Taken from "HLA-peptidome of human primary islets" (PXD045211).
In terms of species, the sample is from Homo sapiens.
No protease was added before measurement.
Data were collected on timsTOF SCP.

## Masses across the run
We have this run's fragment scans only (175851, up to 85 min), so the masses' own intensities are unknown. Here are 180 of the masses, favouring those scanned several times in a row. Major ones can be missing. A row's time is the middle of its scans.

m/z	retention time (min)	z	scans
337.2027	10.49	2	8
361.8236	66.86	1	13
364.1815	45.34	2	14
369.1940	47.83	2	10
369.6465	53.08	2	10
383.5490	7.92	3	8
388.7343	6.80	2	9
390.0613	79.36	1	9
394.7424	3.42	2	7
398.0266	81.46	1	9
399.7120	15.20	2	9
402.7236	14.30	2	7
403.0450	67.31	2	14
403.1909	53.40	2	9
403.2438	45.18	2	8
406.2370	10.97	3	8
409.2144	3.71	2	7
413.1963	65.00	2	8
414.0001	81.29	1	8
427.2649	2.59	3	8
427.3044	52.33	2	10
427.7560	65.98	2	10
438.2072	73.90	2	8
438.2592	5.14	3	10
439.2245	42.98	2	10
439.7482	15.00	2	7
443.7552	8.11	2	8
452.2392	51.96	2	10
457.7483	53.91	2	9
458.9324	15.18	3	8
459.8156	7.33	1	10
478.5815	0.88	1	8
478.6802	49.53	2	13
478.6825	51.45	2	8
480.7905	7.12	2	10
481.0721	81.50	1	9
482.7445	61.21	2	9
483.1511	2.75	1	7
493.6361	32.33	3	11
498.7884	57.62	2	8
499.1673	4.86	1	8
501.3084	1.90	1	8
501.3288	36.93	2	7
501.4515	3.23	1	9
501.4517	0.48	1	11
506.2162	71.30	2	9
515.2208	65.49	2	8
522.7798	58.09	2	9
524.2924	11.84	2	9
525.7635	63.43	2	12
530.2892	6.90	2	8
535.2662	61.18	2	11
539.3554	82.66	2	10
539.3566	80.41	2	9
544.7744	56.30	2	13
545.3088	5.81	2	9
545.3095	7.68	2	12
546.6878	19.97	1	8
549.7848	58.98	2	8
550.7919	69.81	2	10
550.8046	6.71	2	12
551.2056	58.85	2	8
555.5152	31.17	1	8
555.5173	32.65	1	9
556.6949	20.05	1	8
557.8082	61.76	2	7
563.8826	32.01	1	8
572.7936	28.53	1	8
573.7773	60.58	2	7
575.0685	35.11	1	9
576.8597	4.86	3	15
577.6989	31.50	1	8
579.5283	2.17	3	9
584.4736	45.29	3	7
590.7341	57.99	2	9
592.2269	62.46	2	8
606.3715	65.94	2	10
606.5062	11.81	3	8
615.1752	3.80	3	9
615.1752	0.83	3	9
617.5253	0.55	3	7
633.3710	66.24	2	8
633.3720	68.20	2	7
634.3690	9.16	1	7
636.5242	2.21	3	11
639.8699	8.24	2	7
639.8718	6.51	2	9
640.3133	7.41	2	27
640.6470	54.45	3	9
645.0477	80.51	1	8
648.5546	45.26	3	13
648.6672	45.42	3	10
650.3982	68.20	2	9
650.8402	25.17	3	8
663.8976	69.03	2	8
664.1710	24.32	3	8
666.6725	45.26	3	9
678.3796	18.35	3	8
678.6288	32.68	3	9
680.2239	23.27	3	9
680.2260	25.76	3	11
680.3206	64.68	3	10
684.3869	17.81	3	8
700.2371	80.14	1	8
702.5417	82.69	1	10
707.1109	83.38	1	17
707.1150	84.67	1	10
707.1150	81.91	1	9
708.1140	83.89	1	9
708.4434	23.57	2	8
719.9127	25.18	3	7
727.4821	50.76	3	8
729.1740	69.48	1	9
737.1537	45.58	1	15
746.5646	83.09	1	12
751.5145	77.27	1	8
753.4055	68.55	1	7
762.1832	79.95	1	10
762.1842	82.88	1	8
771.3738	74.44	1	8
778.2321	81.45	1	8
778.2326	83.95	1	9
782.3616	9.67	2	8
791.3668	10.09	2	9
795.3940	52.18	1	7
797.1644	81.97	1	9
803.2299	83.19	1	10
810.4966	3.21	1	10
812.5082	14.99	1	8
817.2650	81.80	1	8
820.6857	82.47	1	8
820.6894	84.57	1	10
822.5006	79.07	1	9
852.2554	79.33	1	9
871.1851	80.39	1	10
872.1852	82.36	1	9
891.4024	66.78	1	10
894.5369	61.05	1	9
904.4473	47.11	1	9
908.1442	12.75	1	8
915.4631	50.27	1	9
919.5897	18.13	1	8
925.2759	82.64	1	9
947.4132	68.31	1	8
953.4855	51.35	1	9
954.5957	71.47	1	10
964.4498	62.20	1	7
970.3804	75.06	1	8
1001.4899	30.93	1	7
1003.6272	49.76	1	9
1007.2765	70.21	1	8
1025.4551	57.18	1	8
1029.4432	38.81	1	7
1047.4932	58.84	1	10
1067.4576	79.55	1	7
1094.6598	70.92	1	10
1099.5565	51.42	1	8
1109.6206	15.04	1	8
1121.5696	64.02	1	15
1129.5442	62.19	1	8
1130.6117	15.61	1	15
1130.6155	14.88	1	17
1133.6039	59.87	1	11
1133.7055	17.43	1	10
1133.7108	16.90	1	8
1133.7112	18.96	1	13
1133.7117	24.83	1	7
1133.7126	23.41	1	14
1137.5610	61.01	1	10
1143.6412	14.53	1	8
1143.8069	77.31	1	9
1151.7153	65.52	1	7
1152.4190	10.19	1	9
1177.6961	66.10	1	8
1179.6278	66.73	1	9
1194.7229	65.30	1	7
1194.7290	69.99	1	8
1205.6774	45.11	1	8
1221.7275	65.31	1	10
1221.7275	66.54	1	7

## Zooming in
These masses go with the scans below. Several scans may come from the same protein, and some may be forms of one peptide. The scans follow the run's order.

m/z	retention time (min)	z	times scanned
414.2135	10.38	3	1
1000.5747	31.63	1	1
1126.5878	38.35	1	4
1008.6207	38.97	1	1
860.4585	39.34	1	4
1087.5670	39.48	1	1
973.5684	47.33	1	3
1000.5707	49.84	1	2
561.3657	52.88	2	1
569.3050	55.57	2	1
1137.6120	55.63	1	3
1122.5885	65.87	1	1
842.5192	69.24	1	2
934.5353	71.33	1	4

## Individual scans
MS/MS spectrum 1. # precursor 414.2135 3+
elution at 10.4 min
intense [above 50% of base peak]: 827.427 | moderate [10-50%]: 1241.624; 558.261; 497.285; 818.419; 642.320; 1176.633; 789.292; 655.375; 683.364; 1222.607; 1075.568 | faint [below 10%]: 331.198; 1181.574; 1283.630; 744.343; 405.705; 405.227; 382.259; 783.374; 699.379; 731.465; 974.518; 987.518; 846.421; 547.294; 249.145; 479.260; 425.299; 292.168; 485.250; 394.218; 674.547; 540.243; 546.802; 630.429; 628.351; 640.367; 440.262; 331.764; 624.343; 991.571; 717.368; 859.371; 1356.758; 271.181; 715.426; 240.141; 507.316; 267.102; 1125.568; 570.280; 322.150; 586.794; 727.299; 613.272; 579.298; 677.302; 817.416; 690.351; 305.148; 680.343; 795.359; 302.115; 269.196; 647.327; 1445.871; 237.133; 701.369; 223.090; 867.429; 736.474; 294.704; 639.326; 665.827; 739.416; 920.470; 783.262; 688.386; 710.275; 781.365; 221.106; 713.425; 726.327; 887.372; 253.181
Match: RPKDWYKTM(+15.99) - very strong, 99%
Fragment matches:
267.102 → y2 +TM(+15.99)
558.261 → y4 +YK
744.343 → y5 +W
859.371 → y6 +D
382.259 → b3 +RPK
497.285 → b4 +D
249.145 → b4 2+
683.364 → b5 +W
846.421 → b6 +Y
974.518 → b7 +K
1075.568 → b8 +T
331.198 → y3-CH4SO
540.243 → y4-H2O
680.343 → y5-CH4SO
726.327 → y5-H2O
727.299 → y5-NH3
795.359 → y6-CH4SO
237.133 → b2-NH3
240.141 → b4-H2O 2+
655.375 → a5
579.298 → internal-WYKT
818.419 → internal-PKDWYK

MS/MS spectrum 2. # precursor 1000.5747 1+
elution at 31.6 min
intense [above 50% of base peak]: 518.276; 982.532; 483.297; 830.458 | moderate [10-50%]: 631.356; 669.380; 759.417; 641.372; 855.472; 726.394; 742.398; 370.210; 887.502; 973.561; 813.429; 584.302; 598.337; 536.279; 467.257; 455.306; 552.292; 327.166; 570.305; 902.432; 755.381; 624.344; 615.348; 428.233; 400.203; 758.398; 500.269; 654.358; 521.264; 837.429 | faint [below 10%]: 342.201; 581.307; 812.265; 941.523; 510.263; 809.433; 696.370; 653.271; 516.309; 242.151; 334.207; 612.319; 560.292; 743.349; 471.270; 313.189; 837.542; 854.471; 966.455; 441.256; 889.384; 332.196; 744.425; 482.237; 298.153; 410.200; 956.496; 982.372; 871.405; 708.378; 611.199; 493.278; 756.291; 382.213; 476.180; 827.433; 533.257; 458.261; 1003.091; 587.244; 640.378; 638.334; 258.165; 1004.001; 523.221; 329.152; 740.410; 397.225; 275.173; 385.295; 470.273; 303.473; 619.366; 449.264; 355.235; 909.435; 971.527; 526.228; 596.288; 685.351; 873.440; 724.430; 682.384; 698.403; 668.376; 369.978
Match: AVAQLWGQK - very strong, 99%
Fragment matches:
275.173 → y2 +QK
332.196 → y3 +G
518.276 → y4 +W
631.356 → y5 +L
759.417 → y6 +Q
830.458 → y7 +A
242.151 → b3 +AVA
370.210 → b4 +Q
483.297 → b5 +L
669.380 → b6 +W
726.394 → b7 +G
854.471 → b8 +Q
500.269 → y4-H2O
742.398 → y6-NH3
813.429 → y7-NH3
708.378 → b7-H2O
837.429 → b8-NH3
455.306 → a5
641.372 → a6
698.403 → a7
313.189 → internal-AQL
428.233 → internal-QLW

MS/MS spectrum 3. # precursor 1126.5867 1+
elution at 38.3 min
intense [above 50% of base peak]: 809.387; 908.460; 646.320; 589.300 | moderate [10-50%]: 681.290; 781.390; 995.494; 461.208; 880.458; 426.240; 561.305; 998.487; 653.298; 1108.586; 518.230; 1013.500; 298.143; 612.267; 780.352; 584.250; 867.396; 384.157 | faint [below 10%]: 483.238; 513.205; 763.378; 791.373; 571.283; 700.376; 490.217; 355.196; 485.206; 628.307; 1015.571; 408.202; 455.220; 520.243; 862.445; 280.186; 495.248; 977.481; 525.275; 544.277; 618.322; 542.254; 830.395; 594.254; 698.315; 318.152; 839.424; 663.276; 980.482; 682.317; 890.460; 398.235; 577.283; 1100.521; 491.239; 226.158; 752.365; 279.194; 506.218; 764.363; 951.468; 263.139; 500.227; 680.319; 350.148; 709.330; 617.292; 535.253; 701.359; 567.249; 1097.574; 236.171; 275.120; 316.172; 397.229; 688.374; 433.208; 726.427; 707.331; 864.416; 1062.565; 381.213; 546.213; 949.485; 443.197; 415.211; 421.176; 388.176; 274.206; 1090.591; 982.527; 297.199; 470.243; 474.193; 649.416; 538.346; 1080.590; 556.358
Match: KPAEYGYVSL - very strong, 99%
Fragment matches:
701.359 → y6
830.395 → y7 +E
998.487 → y9 +PA
226.158 → b2 +KP
297.199 → b3 +A
426.240 → b4 +E
589.300 → b5 +Y
646.320 → b6 +G
809.387 → b7 +Y
908.460 → b8 +V
995.494 → b9 +S
980.482 → y9-H2O
571.283 → b5-H2O
628.307 → b6-H2O
791.373 → b7-H2O
890.460 → b8-H2O
977.481 → b9-H2O
561.305 → a5
618.322 → a6
781.390 → a7
880.458 → a8
1108.586 → precursor-H2O
263.139 → internal-YV
298.143 → internal-PAE
384.157 → internal-YGY
421.176 → internal-AEYG
461.208 → internal-PAEY
513.205 → internal-EYGY
518.230 → internal-PAEYG
681.290 → internal-PAEYGY

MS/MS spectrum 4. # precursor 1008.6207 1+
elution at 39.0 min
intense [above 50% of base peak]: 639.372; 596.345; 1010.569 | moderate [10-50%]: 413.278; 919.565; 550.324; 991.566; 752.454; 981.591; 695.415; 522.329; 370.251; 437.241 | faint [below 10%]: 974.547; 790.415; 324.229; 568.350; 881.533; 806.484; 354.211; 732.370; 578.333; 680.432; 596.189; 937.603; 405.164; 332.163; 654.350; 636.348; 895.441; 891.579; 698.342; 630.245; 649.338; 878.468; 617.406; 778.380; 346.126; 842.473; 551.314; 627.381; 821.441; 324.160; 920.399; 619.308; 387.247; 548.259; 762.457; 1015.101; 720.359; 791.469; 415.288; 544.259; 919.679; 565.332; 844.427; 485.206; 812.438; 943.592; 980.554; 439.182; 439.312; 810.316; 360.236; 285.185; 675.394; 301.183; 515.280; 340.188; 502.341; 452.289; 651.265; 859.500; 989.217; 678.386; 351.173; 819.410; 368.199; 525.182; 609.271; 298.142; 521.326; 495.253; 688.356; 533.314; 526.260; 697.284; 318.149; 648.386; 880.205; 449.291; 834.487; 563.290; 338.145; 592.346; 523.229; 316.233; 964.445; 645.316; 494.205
Match: KQLPEPLLA - very strong, 99%
Fragment matches:
316.233 → y3 +LLA
413.278 → y4 +P
639.372 → y6 +PE
752.454 → y7 +L
370.251 → b3 +KQL
596.345 → b5 +PE
806.484 → b7 +PL
919.565 → b8 +L
449.291 → b4-H2O
578.333 → b5-H2O
675.394 → b6-H2O
568.350 → a5
891.579 → a8
991.566 → precursor-NH3
324.160 → internal-PEP
324.229 → internal-PLL
340.188 → internal-LPE
437.241 → internal-LPEP
550.324 → internal-PEPLL

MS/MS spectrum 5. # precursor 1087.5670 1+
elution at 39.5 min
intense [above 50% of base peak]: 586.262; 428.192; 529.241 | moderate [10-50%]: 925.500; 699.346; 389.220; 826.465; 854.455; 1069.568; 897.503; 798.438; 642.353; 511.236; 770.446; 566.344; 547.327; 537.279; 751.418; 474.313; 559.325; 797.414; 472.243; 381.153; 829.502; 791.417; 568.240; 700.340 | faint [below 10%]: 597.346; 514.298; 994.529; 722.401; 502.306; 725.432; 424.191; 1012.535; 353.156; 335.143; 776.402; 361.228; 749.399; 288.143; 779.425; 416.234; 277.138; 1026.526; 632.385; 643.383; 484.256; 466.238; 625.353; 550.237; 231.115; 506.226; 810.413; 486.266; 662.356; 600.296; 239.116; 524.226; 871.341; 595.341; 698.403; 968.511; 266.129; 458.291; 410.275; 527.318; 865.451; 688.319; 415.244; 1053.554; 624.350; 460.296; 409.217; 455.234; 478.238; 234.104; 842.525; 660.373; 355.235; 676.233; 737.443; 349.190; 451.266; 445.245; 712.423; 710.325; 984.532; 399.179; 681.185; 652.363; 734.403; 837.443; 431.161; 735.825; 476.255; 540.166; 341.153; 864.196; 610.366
Match: GFALLGTHGASG - very strong, 99%
Fragment matches:
428.192 → y5
529.241 → y6 +T
586.262 → y7 +G
699.346 → y8 +L
389.220 → b4
502.306 → b5 +L
559.325 → b6 +G
660.373 → b7 +T
854.455 → b9 +HG
925.500 → b10 +A
1012.535 → b11 +S
511.236 → y6-H2O
568.240 → y7-H2O
865.451 → y10-H2O
642.353 → b7-H2O
779.425 → b8-H2O
994.529 → b11-H2O
361.228 → a4
474.313 → a5
632.385 → a7
826.465 → a9
897.503 → a10
984.532 → a11
1069.568 → precursor-H2O
239.116 → internal-TH
266.129 → internal-HGA
353.156 → internal-GTHG
355.235 → internal-ALLG
409.217 → internal-LGTH
700.340 → y8 13C

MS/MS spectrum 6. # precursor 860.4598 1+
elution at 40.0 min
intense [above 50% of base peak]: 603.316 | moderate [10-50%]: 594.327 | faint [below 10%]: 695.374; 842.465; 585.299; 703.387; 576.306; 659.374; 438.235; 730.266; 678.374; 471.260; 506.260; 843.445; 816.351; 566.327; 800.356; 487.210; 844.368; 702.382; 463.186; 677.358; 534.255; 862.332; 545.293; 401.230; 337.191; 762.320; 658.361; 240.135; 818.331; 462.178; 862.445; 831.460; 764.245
Match: ASVPPAATF - very strong, 99%
Fragment matches:
506.260 → y5
603.316 → y6 +P
702.382 → y7 +V
594.327 → b7
695.374 → b8 +T
585.299 → y6-H2O
337.191 → b4-H2O
677.358 → b8-H2O
566.327 → a7
240.135 → internal-PAA
438.235 → internal-PPAAT

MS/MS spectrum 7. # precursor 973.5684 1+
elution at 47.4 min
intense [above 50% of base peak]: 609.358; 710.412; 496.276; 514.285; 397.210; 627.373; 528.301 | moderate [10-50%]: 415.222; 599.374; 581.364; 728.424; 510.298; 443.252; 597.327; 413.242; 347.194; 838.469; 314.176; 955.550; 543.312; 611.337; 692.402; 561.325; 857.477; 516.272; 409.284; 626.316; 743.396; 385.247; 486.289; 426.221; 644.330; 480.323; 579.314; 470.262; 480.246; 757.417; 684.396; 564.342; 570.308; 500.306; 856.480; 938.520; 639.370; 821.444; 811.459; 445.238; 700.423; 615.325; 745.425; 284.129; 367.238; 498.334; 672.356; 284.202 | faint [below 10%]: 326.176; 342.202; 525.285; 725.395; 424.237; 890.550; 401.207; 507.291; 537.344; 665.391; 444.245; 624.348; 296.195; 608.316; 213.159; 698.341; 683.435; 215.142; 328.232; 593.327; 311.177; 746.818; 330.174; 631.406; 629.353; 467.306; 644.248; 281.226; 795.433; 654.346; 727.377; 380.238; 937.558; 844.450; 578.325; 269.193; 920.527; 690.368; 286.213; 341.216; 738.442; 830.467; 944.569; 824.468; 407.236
Match: VLAETLTQV - strong, 95%
Fragment matches:
347.194 → y3 +TQV
561.325 → y5 +TL
690.368 → y6 +E
213.159 → b2 +VL
284.202 → b3 +A
413.242 → b4 +E
514.285 → b5 +T
627.373 → b6 +L
728.424 → b7 +T
856.480 → b8 +Q
443.252 → y4-NH3
543.312 → y5-H2O
672.356 → y6-H2O
743.396 → y7-H2O
857.477 → y8-NH3
496.276 → b5-H2O
609.358 → b6-H2O
710.412 → b7-H2O
838.469 → b8-H2O
385.247 → a4
486.289 → a5
599.374 → a6
700.423 → a7
955.550 → precursor-H2O
215.142 → internal-TL
314.176 → internal-LAE
415.222 → internal-LAET
444.245 → internal-TLTQ

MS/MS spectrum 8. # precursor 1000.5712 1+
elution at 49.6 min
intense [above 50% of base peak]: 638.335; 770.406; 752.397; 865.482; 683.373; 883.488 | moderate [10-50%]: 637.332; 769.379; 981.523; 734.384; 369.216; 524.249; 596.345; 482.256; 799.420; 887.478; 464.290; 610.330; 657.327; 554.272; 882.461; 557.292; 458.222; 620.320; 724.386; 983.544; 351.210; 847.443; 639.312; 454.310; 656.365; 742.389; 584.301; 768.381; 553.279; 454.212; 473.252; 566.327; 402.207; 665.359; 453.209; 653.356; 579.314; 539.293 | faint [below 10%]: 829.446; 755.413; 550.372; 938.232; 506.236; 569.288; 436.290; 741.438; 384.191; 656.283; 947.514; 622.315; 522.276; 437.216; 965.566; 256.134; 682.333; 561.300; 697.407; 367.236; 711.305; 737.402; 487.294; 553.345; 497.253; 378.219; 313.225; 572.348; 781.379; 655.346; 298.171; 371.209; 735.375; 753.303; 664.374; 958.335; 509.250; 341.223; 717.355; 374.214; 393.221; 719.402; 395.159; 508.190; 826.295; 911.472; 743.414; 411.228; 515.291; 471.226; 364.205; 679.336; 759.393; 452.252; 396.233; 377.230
Match: LPASLNSSIV - very strong, 99%
Fragment matches:
719.402 → y7
887.478 → y9 +PA
369.216 → b4
596.345 → b6 +LN
683.373 → b7 +S
770.406 → b8 +S
883.488 → b9 +I
464.290 → b5-H2O
579.314 → b6-NH3
665.359 → b7-H2O
752.397 → b8-H2O
865.482 → b9-H2O
341.223 → a4
983.544 → precursor-NH3
256.134 → internal-PAS

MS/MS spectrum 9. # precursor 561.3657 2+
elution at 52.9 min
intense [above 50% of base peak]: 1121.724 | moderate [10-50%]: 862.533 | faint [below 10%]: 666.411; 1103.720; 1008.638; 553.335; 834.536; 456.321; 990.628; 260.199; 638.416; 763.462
Match: RPWLLPVKL - very strong, 99%
Fragment matches:
260.199 → y2 +KL
456.321 → y4 +PV
553.335 → b4
666.411 → b5 +L
763.462 → b6 +P
862.533 → b7 +V
990.628 → b8 +K
638.416 → a5
834.536 → a7
1121.724 → precursor

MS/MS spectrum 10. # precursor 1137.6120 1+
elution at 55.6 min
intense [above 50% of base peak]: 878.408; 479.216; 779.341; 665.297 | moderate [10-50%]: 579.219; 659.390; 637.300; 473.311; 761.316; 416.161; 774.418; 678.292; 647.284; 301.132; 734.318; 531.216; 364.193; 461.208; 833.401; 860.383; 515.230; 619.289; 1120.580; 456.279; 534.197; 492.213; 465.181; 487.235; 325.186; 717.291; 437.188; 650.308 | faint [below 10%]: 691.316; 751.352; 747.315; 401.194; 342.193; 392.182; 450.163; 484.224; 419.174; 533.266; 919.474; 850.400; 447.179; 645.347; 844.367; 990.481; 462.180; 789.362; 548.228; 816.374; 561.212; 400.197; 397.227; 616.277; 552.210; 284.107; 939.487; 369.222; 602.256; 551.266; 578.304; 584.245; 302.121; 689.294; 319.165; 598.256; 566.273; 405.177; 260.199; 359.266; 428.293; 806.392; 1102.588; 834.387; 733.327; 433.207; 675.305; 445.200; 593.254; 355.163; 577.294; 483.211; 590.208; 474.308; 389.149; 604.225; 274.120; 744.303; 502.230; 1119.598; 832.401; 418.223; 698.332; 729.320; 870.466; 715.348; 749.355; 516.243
Match: SLYDWNVKL - very strong, 99%
Fragment matches:
260.199 → y2 +KL
359.266 → y3 +V
473.311 → y4 +N
659.390 → y5 +W
774.418 → y6 +D
364.193 → b3 +SLY
479.216 → b4 +D
665.297 → b5 +W
779.341 → b6 +N
878.408 → b7 +V
456.279 → y4-NH3
919.474 → y7-H2O
461.208 → b4-H2O
647.284 → b5-H2O
637.300 → a5
751.352 → a6
1119.598 → precursor-H2O
1120.580 → precursor-NH3
301.132 → internal-WN
392.182 → internal-LYD
400.197 → internal-WNV
416.161 → internal-DWN
465.181 → internal-YDW
515.230 → internal-DWNV
579.219 → internal-YDWN
474.308 → y4 13C

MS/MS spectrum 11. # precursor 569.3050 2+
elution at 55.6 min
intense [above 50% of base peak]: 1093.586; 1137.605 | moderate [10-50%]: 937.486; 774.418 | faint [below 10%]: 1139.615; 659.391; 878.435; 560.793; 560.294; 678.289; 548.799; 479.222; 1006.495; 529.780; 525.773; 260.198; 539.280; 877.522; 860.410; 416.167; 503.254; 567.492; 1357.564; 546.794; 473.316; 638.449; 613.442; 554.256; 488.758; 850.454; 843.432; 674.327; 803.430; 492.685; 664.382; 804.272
The same neutral mass as scan 10, in a different charge state and at about the same time. Recurring here: scan 10's b4, y2, y4, y5 and y6.
Match: SLYDWNVKL - very strong, 99%
Fragment matches:
260.198 → y2 +KL
473.316 → y4 +NV
659.391 → y5 +W
774.418 → y6 +D
937.486 → y7 +Y
525.773 → y8 2+ +L
479.222 → b4
878.435 → b7 +WNV
1006.495 → b8 +K
860.410 → b7-H2O
560.294 → precursor-H2O 2+
560.793 → precursor-NH3 2+
1137.605 → precursor

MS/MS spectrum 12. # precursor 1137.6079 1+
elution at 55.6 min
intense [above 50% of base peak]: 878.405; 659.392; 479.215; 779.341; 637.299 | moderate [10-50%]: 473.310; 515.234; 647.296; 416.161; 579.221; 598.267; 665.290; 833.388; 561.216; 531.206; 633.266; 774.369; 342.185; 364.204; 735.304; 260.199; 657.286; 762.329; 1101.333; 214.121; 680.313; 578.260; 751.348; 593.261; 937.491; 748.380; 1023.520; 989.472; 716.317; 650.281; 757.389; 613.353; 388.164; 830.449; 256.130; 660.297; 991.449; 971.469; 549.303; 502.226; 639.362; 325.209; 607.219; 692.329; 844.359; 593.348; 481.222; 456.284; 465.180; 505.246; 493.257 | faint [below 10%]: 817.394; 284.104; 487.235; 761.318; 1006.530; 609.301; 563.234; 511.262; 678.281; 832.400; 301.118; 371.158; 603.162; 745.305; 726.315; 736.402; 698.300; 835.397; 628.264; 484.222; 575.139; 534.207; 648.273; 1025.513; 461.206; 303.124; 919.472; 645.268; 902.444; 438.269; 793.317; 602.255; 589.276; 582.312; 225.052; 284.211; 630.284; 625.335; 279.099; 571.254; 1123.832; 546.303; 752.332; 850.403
The same precursor as scan 10 and at about the same time. Recurring here: scan 10's b4, b5, b6, b7, y2, y4 and y5.
Match: SLYDWNVKL - very strong, 99%
Fragment matches:
260.199 → y2 +KL
473.310 → y4 +NV
659.392 → y5 +W
937.491 → y7 +YD
479.215 → b4
665.290 → b5 +W
779.341 → b6 +N
878.405 → b7 +V
456.284 → y4-NH3
757.389 → y6-NH3
919.472 → y7-H2O
461.206 → b4-H2O
647.296 → b5-H2O
761.318 → b6-H2O
762.329 → b6-NH3
989.472 → b8-NH3
637.299 → a5
751.348 → a6
850.403 → a7
416.161 → internal-DWN
465.180 → internal-YDW
515.234 → internal-DWNV
578.260 → internal-LYDW
579.221 → internal-YDWN

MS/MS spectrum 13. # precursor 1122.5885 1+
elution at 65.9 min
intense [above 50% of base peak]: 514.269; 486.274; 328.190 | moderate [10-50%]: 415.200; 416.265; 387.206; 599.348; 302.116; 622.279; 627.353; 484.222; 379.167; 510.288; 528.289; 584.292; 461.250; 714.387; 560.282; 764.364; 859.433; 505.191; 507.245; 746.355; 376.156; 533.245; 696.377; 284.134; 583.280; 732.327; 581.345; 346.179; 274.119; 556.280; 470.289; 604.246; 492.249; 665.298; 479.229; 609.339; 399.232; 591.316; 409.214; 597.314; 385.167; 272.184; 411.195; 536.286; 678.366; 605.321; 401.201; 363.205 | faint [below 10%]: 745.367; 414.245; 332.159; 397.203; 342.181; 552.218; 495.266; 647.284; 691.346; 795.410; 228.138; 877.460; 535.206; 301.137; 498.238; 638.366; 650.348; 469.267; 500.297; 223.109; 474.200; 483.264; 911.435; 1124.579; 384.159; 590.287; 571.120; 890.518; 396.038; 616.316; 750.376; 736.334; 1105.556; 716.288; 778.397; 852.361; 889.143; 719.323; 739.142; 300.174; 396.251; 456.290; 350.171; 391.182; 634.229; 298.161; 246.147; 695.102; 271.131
Match: VLDWISYQV - very strong, 99%
Fragment matches:
246.147 → y2 +QV
409.214 → y3 +Y
609.339 → y5 +IS
795.410 → y6 +W
328.190 → b3 +VLD
514.269 → b4 +W
627.353 → b5 +I
714.387 → b6 +S
877.460 → b7 +Y
228.138 → y2-H2O
591.316 → y5-H2O
778.397 → y6-NH3
696.377 → b6-H2O
859.433 → b7-H2O
486.274 → a4
1105.556 → precursor-NH3
379.167 → internal-SYQ
387.206 → internal-WIS
415.200 → internal-LDW
492.249 → internal-ISYQ
528.289 → internal-LDWI

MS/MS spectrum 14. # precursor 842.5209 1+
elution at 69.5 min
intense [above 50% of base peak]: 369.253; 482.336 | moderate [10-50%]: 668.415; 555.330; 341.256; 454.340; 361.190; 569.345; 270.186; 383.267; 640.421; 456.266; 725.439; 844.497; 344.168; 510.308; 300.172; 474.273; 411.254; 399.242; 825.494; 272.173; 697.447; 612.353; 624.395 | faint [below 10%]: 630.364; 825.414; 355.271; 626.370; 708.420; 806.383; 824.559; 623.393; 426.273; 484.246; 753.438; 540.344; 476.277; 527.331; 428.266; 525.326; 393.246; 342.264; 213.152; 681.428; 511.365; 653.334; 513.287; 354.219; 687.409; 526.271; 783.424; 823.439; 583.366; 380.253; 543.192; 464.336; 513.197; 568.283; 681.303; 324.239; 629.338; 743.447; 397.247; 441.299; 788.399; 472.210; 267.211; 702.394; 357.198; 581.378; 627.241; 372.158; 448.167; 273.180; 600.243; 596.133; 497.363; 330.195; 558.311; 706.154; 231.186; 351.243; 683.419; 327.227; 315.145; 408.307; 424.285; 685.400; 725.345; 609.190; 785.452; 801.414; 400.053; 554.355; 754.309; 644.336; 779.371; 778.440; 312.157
Match: VLGVIWGV - very strong, 99%
Fragment matches:
361.190 → y3 +WGV
474.273 → y4 +I
630.364 → y6 +GV
743.447 → y7 +L
270.186 → b3 +VLG
369.253 → b4 +V
482.336 → b5 +I
668.415 → b6 +W
725.439 → b7 +G
456.266 → y4-H2O
351.243 → b4-H2O
341.256 → a4
454.340 → a5
640.421 → a6
697.447 → a7
825.494 → precursor-NH3
357.198 → internal-IWG
383.267 → internal-LGVI
399.242 → internal-VIW
342.264 → a4 13C

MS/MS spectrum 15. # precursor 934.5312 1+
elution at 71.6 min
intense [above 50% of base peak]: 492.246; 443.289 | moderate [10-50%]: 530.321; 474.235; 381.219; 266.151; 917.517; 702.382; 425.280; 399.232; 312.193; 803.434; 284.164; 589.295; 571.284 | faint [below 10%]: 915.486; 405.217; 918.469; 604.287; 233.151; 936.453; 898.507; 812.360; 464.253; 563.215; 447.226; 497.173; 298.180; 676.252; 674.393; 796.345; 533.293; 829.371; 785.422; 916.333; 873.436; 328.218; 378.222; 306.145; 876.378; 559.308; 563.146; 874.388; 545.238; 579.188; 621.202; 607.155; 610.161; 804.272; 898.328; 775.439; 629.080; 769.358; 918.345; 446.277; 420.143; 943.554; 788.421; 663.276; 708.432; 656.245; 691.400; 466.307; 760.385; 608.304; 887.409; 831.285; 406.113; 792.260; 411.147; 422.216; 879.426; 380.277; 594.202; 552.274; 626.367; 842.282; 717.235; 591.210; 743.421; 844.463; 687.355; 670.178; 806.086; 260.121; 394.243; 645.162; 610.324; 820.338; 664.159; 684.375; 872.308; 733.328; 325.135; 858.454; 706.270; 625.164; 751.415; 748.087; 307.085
Match: (-17.03)-QPPVSPLTL - weak, 55%; else FSVASPLTL - weak, 45%
Fragment matches for the first candidate:
233.151 → y2 +TL
443.289 → y4 +PL
530.321 → y5 +S
306.145 → b3 +(-17.03)-QPP
405.217 → b4 +V
492.246 → b5 +S
589.295 → b6 +P
702.382 → b7 +L
803.434 → b8 +T
425.280 → y4-H2O
708.432 → y7-H2O
474.235 → b5-H2O
571.284 → b6-H2O
684.375 → b7-H2O
785.422 → b8-H2O
464.253 → a5
674.393 → a7
775.439 → a8
917.517 → precursor-NH3
266.151 → internal-PVS-H2O
284.164 → internal-PVS
298.180 → internal-SPL
312.193 → internal-PLT
381.219 → internal-PPVS
399.232 → internal-SPLT

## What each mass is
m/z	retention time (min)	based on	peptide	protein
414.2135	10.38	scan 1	RPKDWYKTM(+15.99)	SORBS2
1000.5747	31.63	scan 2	AVAQLWGQK	ELF3
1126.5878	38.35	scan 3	KPAEYGYVSL	CEBPB
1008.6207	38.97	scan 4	KQLPEPLLA	CEBPB
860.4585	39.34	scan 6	ASVPPAATF	ELF3
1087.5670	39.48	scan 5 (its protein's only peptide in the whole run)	GFALLGTHGASG	BSG (rests on one peptide)
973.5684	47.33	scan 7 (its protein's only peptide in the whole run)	VLAETLTQV	CREBBP (rests on one peptide)
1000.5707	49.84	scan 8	LPASLNSSIV	SORBS2
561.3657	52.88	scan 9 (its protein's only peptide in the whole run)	RPWLLPVKL	ARRDC3 (rests on one peptide)
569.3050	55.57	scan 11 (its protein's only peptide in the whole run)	SLYDWNVKL	UBE2Q1 (rests on one peptide)
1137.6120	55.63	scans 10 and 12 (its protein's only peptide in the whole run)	SLYDWNVKL	UBE2Q1 (rests on one peptide)
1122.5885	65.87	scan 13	VLDWISYQV	ELF3
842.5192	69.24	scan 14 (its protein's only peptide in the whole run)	VLGVIWGV	RAB5IF (rests on one peptide)
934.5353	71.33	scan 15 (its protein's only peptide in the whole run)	(-17.03)-QPPVSPLTL (uncertain)	CRTC3, if the peptide is right (rests on one peptide)

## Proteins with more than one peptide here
- Scans 1 and 8: 2 peptides of Sorbin and SH3 domain-containing protein 2 (SORBS2, O94875). These scans cover residues 15-24 and 93-101 of its 1100 residues.
- Scans 2, 6 and 13: 3 peptides of ETS-related transcription factor Elf-3 (ELF3, P78545). These scans cover residues 27-35, 72-80 and 310-318 of its 371 residues.
- Scans 3 and 4: 2 peptides of CCAAT/enhancer-binding protein beta (CEBPB, P17676). These scans cover residues 133-142 and 332-340 of its 345 residues.